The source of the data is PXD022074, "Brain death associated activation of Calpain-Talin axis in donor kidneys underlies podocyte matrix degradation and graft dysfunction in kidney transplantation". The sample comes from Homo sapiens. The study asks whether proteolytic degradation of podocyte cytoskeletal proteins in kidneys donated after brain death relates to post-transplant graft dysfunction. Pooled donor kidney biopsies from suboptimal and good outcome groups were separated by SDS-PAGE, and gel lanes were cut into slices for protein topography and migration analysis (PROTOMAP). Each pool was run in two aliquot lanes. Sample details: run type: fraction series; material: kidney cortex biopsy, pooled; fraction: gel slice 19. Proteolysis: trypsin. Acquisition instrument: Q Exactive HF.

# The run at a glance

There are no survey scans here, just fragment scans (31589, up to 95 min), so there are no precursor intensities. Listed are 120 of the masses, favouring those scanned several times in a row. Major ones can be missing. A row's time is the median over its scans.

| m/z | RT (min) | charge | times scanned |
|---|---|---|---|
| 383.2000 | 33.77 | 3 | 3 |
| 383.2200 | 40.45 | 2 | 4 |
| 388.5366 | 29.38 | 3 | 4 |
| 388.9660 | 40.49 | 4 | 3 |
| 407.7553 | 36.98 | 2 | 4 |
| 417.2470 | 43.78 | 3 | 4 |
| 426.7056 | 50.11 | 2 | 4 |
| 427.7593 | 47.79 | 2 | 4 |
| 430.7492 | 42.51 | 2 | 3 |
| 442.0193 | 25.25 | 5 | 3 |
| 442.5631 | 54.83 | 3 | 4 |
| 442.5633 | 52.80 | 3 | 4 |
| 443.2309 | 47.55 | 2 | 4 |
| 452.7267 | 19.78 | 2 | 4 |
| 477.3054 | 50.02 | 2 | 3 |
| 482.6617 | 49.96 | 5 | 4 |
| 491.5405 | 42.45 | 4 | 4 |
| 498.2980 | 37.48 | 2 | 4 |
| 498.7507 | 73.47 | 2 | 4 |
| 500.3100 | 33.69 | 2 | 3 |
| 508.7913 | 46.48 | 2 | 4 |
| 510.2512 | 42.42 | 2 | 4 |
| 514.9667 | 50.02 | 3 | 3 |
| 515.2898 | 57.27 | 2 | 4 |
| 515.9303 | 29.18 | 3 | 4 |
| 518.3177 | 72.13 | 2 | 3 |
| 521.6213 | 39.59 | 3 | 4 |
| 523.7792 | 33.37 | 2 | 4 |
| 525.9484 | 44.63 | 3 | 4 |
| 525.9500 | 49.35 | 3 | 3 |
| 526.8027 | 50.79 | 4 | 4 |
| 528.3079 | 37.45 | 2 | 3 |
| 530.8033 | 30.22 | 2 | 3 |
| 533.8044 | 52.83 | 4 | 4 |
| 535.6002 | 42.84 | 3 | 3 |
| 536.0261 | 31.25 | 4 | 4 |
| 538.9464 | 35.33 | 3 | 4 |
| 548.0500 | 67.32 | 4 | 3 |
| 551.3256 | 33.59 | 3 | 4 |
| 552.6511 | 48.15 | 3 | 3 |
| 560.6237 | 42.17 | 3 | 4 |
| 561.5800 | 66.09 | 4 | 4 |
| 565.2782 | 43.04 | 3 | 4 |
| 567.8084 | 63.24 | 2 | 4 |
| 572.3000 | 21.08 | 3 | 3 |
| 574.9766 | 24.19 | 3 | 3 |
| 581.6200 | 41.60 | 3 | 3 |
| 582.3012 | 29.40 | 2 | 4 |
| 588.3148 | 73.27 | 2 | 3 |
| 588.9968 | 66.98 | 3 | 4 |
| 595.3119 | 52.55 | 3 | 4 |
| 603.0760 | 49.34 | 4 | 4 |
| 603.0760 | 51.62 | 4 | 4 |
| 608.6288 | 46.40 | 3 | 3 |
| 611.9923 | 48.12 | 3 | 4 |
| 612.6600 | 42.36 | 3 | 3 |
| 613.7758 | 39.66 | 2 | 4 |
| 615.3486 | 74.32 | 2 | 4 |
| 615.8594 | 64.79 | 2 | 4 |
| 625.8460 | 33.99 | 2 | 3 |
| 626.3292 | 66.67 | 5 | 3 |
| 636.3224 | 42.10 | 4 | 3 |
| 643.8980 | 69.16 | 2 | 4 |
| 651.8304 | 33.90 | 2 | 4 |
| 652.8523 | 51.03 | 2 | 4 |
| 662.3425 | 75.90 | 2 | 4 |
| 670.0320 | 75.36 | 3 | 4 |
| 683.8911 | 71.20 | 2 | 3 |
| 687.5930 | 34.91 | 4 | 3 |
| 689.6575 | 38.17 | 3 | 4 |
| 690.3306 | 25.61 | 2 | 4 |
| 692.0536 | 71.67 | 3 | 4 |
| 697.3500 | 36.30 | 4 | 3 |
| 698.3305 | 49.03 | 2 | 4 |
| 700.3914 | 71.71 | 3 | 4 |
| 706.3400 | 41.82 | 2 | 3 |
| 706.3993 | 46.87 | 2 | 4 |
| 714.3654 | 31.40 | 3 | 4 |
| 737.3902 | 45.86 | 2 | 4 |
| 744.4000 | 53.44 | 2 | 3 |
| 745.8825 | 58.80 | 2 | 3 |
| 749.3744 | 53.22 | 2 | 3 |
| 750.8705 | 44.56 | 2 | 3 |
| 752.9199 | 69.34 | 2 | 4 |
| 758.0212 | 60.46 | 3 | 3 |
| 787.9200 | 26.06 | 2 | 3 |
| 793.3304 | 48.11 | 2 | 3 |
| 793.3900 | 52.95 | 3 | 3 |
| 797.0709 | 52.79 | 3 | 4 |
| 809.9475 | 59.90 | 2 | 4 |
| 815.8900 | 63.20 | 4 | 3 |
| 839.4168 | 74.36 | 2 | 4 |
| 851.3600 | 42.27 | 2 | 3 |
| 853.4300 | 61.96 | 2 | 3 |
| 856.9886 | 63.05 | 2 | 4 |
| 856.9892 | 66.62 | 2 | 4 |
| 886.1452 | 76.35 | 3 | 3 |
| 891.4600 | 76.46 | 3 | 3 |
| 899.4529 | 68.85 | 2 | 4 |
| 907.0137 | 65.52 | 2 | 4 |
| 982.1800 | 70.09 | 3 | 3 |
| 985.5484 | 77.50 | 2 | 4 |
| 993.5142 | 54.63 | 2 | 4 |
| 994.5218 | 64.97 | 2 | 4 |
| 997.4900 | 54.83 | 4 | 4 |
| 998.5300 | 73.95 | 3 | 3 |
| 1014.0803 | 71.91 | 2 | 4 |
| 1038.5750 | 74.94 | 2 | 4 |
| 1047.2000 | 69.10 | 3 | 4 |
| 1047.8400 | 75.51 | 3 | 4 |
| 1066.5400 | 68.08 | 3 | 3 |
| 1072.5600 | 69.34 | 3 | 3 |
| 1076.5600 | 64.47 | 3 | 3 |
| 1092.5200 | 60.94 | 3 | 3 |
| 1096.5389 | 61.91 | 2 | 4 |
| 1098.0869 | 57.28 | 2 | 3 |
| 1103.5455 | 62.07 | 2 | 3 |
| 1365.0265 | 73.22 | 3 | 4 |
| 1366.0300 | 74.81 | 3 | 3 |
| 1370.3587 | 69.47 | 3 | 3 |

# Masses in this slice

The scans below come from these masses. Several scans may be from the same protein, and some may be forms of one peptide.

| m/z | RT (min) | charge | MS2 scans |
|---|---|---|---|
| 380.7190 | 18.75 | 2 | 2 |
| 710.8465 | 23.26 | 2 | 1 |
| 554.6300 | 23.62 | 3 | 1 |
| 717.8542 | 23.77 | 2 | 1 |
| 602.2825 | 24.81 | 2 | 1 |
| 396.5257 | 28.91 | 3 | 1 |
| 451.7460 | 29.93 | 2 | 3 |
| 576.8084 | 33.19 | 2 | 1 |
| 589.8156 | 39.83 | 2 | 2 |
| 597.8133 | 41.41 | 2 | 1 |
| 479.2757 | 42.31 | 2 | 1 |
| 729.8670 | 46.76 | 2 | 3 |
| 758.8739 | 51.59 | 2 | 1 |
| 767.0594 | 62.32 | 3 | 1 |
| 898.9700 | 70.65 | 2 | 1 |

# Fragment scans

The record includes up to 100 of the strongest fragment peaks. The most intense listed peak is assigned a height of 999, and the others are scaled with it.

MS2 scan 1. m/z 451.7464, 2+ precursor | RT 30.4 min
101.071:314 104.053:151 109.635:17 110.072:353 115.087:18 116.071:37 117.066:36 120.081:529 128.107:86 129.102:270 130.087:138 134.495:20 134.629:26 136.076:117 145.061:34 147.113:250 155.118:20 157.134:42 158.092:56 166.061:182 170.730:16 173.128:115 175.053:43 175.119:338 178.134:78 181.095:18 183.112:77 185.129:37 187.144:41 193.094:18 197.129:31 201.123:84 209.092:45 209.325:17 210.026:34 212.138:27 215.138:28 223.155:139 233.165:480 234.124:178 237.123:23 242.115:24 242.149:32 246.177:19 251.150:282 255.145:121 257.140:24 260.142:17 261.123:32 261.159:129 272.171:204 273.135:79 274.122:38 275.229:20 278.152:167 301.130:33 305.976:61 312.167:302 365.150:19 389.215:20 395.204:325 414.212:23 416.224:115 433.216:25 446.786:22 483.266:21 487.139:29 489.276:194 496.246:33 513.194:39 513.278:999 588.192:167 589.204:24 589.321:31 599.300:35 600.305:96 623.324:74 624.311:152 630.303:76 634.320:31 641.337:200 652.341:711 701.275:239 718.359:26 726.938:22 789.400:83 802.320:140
Marked peaks: y1 = 175.119; y4 = 489.276; y5 = 652.341; y6 = 789.400; y6 2+ = 395.204; b2 = 251.150; b3 = 414.212; y1-NH3 = 158.092; a2 = 223.155; imm. H = 110.072; imm. Y = 136.076
Assignment: LHYSNIR - tentative, 60%
Source protein: Glutathione S-transferase A2 (GSTA2, P09210), if the peptide is right

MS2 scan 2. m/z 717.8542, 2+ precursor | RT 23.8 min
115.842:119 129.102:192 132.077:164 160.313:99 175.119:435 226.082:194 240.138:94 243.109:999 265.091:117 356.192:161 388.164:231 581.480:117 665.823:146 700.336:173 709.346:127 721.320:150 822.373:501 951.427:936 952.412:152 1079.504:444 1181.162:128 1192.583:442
Marked peaks: y1 = 175.119; y6 = 721.320; y7 = 822.373; y8 = 951.427; y9 = 1079.504; y10 = 1192.583; b2 = 243.109; b3 = 356.192; b2-NH3 = 226.082; p-NH3 2+ = 709.346
Assignment: NQLKETTE(+14.02)AAC(+57.02)R - fairly confident, 85%
Source protein: Glutathione S-transferase kappa 1 (GSTK1, Q9Y2Q3)

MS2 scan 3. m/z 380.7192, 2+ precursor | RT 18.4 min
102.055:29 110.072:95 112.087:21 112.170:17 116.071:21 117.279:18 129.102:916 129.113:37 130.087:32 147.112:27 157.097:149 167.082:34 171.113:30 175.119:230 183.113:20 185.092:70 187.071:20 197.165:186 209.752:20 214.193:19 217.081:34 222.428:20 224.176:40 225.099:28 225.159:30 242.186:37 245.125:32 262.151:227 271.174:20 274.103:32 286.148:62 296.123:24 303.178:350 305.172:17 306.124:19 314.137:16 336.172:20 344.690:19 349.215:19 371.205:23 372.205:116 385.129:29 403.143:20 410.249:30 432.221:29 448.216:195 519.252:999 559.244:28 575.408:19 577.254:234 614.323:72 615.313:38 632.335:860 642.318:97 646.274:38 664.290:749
Marked peaks: y1 = 175.119; y4 = 448.216; y5 = 519.252; y6 = 632.335; b2 = 242.186; y6-H2O = 614.323; y6-NH3 = 615.313; b2-H2O = 224.176; b2-NH3 = 225.159; a2 = 214.193; p-NH3 2+ = 372.205; internal-ESG = 274.103; imm. E = 102.055; imm. R-NH3 = 112.087; imm. R = 129.113
Assignment: KIAESGR - doubtful, 35%; or KLAESGR - doubtful, 35%
Source protein: A disintegrin and metalloproteinase with thrombospondin motifs 19 (ADAMTS19, Q8TE59) (or a close relative), if the peptide is right

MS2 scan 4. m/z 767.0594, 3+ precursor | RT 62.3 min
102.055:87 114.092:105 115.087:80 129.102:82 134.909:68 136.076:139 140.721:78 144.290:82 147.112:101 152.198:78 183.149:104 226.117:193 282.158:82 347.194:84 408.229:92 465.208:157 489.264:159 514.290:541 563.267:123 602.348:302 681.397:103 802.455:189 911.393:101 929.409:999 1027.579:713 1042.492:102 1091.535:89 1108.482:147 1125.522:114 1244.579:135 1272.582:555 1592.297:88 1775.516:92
Marked peaks: y1 = 147.112; y3 = 347.194; y5 = 489.264; y6 = 602.348; y8 = 802.455; y10 = 1027.579; y10 2+ = 514.290; b7 = 929.409; b7 2+ = 465.208; b8 = 1042.492; b10 = 1272.582; y1-H2O = 129.102; b7-H2O = 911.393; b9-H2O = 1125.522; b9-H2O 2+ = 563.267; a1 = 114.092; a10 = 1244.579; internal-PQ = 226.117; imm. E = 102.055
Assignment: (+42.01)-VWSRNEDITEPQSILAAAEK - doubtful, 35%
Source protein: Glutathione S-transferase kappa 1 (GSTK1, Q9Y2Q3), if the peptide is right

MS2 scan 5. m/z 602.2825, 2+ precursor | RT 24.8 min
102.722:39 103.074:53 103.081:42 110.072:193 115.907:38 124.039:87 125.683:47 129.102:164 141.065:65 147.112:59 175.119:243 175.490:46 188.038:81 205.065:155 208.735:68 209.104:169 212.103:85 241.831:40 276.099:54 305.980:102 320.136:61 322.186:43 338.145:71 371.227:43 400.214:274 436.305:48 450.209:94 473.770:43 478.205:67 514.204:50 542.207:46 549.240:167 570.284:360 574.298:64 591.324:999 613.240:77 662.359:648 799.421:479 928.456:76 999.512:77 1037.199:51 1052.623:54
Marked peaks: y1 = 175.119; y2 = 322.186; y5 = 591.324; y6 = 662.359; y7 = 799.421; y7 2+ = 400.214; y8 = 928.456; y9 = 999.512; b2 = 205.065; b3 = 276.099; b5 = 542.207; b6 = 613.240; y5-NH3 = 574.298; b2-CH4SO = 141.065; b3-CH4SO = 212.103; b5-CH4SO = 478.205; b6-CH4SO = 549.240; a5 = 514.204; p-CH4SO 2+ = 570.284; internal-HA = 209.104; internal-AEH-H2O = 320.136; internal-AEH = 338.145; imm. H = 110.072
Assignment: GM(+15.99)AEHAPATFR - confident, 99%
Source protein: N-acetyltransferase 8 (NAT8, Q9UHE5) (or a close relative)

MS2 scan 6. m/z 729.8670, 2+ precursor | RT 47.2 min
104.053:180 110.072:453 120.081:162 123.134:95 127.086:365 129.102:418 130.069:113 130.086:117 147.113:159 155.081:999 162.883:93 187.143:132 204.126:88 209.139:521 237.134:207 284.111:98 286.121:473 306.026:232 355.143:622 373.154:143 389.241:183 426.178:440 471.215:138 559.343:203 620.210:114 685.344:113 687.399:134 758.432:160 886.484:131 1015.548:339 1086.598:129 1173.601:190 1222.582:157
Marked peaks: y1 = 147.113; y3 = 389.241; y5 = 559.343; y6 = 687.399; y7 = 758.432; y8 = 886.484; y9 = 1015.548; y10 = 1086.598; y11 = 1173.601; b2 = 155.081; b3 = 286.121; b4 = 373.154; y1-H2O = 129.102; y1-NH3 = 130.086; b4-H2O = 355.143; b5-H2O = 426.178; a2 = 127.086; imm. M = 104.053
Assignment: (+26.02)-AGMSAEQAQGLLEK - fairly confident, 90%
Source protein: Glutathione S-transferase kappa 1 (GSTK1, Q9Y2Q3)

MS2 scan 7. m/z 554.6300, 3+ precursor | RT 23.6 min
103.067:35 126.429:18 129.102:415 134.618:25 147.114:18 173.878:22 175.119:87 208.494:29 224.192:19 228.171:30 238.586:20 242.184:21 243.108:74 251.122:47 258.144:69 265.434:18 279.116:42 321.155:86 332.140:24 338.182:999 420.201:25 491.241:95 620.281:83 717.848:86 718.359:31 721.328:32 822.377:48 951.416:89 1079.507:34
Against scan 2, this peptide measures about 227.17 Da heavier. The peaks in common include that scan's y1, y6, y7, y8 and y9.
Marked peaks: y1 = 175.119; y3 = 420.201; y4 = 491.241; y5 = 620.281; y6 = 721.328; y7 = 822.377; y8 = 951.416; y9 = 1079.507; y12 2+ = 717.848; b2 = 228.171; y2-NH3 = 332.140
Assignment: VKNQLKETTEAAC(+71.04)R - leaning, 75%
Source protein: Glutathione S-transferase kappa 1 (GSTK1, Q9Y2Q3), if the peptide is right

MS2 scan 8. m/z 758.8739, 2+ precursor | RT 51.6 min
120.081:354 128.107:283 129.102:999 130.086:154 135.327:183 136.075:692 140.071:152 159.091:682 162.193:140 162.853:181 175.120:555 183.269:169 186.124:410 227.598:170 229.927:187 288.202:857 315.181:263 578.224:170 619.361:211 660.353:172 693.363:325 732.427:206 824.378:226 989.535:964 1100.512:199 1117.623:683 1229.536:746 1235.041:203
Marked peaks: y1 = 175.120; y2 = 288.202; y5 = 693.363; b8 = 824.378; b10 = 1100.512; b11 = 1229.536; imm. F = 120.081
Assignment: (-17.03)-QALREAGDEFELR - fairly confident, 90%
Source protein: Bcl-2-like protein 1 (BCL2L1, Q07817)

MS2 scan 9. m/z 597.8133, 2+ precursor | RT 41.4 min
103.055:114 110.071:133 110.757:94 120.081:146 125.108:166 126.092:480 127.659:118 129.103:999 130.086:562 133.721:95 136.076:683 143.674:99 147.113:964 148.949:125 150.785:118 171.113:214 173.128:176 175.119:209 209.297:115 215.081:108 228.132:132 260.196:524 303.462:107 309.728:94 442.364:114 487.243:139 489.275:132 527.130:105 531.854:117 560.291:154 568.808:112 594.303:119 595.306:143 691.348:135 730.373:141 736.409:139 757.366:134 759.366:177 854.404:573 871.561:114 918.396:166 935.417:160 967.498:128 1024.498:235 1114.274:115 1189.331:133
Marked peaks: y1 = 147.113; y2 = 260.196; y4 = 489.275; y6 = 691.348; y7 = 854.404; y8 = 967.498; y9 = 1024.498; b1 = 171.113; b2 = 228.132; b8 = 935.417; y1-H2O = 129.103; y1-NH3 = 130.086; b8-NH3 = 918.396; imm. Y = 136.076
Assignment: (+42.01)-KGLYMANDLK - fairly confident, 90%
Source protein: Glutathione S-transferase kappa 1 (GSTK1, Q9Y2Q3)

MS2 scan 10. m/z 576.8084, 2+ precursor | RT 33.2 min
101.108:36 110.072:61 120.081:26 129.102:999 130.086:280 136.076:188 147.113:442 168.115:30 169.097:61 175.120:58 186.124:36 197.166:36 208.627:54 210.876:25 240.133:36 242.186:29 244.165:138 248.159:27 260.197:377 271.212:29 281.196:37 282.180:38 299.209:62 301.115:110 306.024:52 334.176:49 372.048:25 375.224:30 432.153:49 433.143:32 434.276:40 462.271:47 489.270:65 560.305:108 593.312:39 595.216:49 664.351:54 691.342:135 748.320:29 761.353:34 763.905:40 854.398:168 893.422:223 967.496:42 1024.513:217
Relative to scan 9, this peptide measures about 42.01 Da lighter. Shared peaks include scan 9's y1, y2, y4, y6, y8 and y9. Shifted by that mass: scan 9's b2 to 186.124, b8 to 893.422.
Marked peaks: y1 = 147.113; y2 = 260.197; y3 = 375.224; y4 = 489.270; y5 = 560.305; y6 = 691.342; y8 = 967.496; y9 = 1024.513; b2 = 186.124; b3 = 299.209; b4 = 462.271; b5 = 593.312; b6 = 664.351; b8 = 893.422; y1-H2O = 129.102; y1-NH3 = 130.086; y2-H2O = 242.186; b2-H2O = 168.115; b2-NH3 = 169.097; b3-H2O = 281.196; b3-NH3 = 282.180; a1 = 101.108; a3 = 271.212; a4 = 434.276; internal-AND = 301.115; internal-GLY = 334.176; internal-MAND = 432.153; imm. Y = 136.076
Assignment: KGLYMANDLK - confident, 99%
Source protein: Glutathione S-transferase kappa 1 (GSTK1, Q9Y2Q3)

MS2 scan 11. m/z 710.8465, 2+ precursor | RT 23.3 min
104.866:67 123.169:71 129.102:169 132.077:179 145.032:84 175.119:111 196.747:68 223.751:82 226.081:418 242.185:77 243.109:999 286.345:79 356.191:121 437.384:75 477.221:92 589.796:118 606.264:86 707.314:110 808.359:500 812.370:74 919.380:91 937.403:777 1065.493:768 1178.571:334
Compared with scan 2, this peptide measures about 14.02 Da lighter. Shared peaks include that scan's b2, b3 and y1. Moved by the same mass: that scan's y6 to 707.314, y7 to 808.359, y8 to 937.403, y9 to 1065.493, y10 to 1178.571.
Marked peaks: y1 = 175.119; y4 = 477.221; y5 = 606.264; y6 = 707.314; y7 = 808.359; y8 = 937.403; y9 = 1065.493; y10 = 1178.571; y10 2+ = 589.796; b2 = 243.109; b3 = 356.191; y8-H2O = 919.380; b2-NH3 = 226.081; internal-LK = 242.185
Assignment: NQLKETTEAAC(+57.02)R - confident, 99%
Source protein: Glutathione S-transferase kappa 1 (GSTK1, Q9Y2Q3)

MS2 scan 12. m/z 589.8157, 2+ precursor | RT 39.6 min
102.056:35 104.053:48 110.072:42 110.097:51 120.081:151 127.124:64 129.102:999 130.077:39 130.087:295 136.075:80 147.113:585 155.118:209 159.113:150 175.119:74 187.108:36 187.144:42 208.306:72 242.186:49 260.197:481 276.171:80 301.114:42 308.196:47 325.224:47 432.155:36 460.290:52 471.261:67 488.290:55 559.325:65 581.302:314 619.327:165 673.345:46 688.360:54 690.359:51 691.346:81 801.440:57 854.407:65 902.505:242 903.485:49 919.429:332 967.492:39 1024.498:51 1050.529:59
Compared with scan 10, the neutral mass is about 26.01 Da heavier. The peaks in common include that scan's y1, y2, y6 and y8. Moved by the same mass: that scan's b3 to 325.224, b4 to 488.290, b5 to 619.327, b6 to 690.359, b8 to 919.429.
Marked peaks: y1 = 147.113; y2 = 260.197; y6 = 691.346; y7 = 854.407; y8 = 967.492; b1 = 155.118; b3 = 325.224; b4 = 488.290; b5 = 619.327; b6 = 690.359; b8 = 919.429; y1-H2O = 129.102; y1-NH3 = 130.087; y2-H2O = 242.186; b3-NH3 = 308.196; b4-NH3 = 471.261; b6-NH3 = 673.345; a1 = 127.124; a4 = 460.290; p-NH3 2+ = 581.302; internal-AND = 301.114; internal-MAND = 432.155; imm. M = 104.053; imm. Y = 136.075
Assignment: (+26.02)-KGLYMANDLK - fairly confident, 85%
Source protein: Glutathione S-transferase kappa 1 (GSTK1, Q9Y2Q3)

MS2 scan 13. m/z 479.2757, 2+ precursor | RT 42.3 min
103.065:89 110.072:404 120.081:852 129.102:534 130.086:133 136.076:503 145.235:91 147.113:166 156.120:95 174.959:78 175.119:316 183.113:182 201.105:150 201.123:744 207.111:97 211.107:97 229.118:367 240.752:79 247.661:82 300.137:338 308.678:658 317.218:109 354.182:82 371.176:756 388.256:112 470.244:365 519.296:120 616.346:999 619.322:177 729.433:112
Marked peaks: y1 = 147.113; y3 = 317.218; y4 = 388.256; y5 = 519.296; y6 = 616.346; y6 2+ = 308.678; y7 = 729.433; b2 = 229.118; y1-H2O = 129.102; y1-NH3 = 130.086; b2-H2O = 211.107; a2 = 201.123; internal-PMA = 300.137; internal-PMAA = 371.176; internal-PMAAV = 470.244
Assignment: EVIPMAAVK - confident, 99%
Source protein: Bcl-2-like protein 1 (BCL2L1, Q07817)

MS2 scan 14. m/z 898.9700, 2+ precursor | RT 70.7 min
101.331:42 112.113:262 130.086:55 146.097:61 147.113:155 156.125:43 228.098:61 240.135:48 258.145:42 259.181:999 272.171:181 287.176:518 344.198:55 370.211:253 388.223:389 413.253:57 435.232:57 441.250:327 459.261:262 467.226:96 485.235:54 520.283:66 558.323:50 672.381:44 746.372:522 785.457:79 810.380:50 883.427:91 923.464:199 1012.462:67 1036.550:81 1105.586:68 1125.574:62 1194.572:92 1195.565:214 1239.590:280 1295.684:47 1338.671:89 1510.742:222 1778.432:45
Marked peaks: y1 = 147.113; y4 = 520.283; y6 = 746.372; y7 = 883.427; y8 = 1012.462; y9 = 1125.574; y10 = 1239.590; y11 = 1338.671; y13 = 1510.742; b2 = 287.176; b3 = 388.223; b4 = 459.261; b5 = 558.323; b6 = 672.381; b7 = 785.457; y1-NH3 = 130.086; y2-H2O = 258.145; b3-H2O = 370.211; b4-H2O = 441.250; a1 = 146.097; a2 = 259.181
Assignment: (+26.02)-FLTAVNLEHPEMLEK - fairly confident, 85%
Source protein: Glutathione S-transferase kappa 1 (GSTK1, Q9Y2Q3)

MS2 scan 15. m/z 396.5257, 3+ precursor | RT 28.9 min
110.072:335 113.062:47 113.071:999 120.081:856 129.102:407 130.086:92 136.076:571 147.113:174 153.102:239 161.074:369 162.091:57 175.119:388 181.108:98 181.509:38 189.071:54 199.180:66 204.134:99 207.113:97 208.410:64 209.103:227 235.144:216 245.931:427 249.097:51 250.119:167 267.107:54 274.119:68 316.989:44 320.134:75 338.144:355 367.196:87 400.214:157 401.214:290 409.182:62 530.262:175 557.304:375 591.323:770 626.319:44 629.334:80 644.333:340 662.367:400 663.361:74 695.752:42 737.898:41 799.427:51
Relative to scan 5, the neutral mass is about 16.00 Da lighter. Shared peaks include that scan's y1, y5, y6, y7 and y7 2+. Moved by the same mass: scan 5's b2 to 189.071.
Marked peaks: y1 = 175.119; y5 = 591.323; y6 = 662.367; y7 = 799.427; y7 2+ = 400.214; b2 = 189.071; a2 = 161.074; internal-AEHA = 409.182; imm. H = 110.072; imm. F = 120.081
Assignment: GMAEHAPATFR - confident, 98%
Source protein: N-acetyltransferase 8 (NAT8, Q9UHE5) (or a close relative)

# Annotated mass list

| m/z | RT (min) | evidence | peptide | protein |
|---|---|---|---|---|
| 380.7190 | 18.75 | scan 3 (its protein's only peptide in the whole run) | KIAESGR (only a guess) | ADAMTS19 (or a close relative), if the peptide is right (rests on one peptide) |
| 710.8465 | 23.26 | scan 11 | NQLKETTEAAC(+57.02)R | GSTK1 |
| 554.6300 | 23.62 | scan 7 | VKNQLKETTEAAC(+71.04)R (uncertain) | GSTK1, if the peptide is right |
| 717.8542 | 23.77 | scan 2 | NQLKETTE(+14.02)AAC(+57.02)R | GSTK1 |
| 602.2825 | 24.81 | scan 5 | GM(+15.99)AEHAPATFR | NAT8 (or a close relative) |
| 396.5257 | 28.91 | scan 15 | GMAEHAPATFR | NAT8 (or a close relative) |
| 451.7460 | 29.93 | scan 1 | LHYSNIR (uncertain) | GSTA2, if the peptide is right |
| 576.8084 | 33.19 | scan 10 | KGLYMANDLK | GSTK1 |
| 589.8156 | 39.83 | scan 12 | (+26.02)-KGLYMANDLK | GSTK1 |
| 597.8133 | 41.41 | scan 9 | (+42.01)-KGLYMANDLK | GSTK1 |
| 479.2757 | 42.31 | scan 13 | EVIPMAAVK | BCL2L1 |
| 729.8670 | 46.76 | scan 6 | (+26.02)-AGMSAEQAQGLLEK | GSTK1 |
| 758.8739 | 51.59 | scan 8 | (-17.03)-QALREAGDEFELR | BCL2L1 |
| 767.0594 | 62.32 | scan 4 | (+42.01)-VWSRNEDITEPQSILAAAEK (only a guess) | GSTK1, if the peptide is right |
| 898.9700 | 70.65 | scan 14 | (+26.02)-FLTAVNLEHPEMLEK | GSTK1 |

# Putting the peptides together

- Scans 2, 6, 9, 10, 11, 12 and 14: 4 peptides of Glutathione S-transferase kappa 1 (GSTK1, Q9Y2Q3). These scans cover residues 62-71, 102-116, 145-158 and 166-177 of its 226 residues. Scans 4 and 7 may belong here too.
- Scans 8 and 13: 2 peptides of Bcl-2-like protein 1 (BCL2L1, Q07817). These scans cover residues 79-100 of its 233 residues.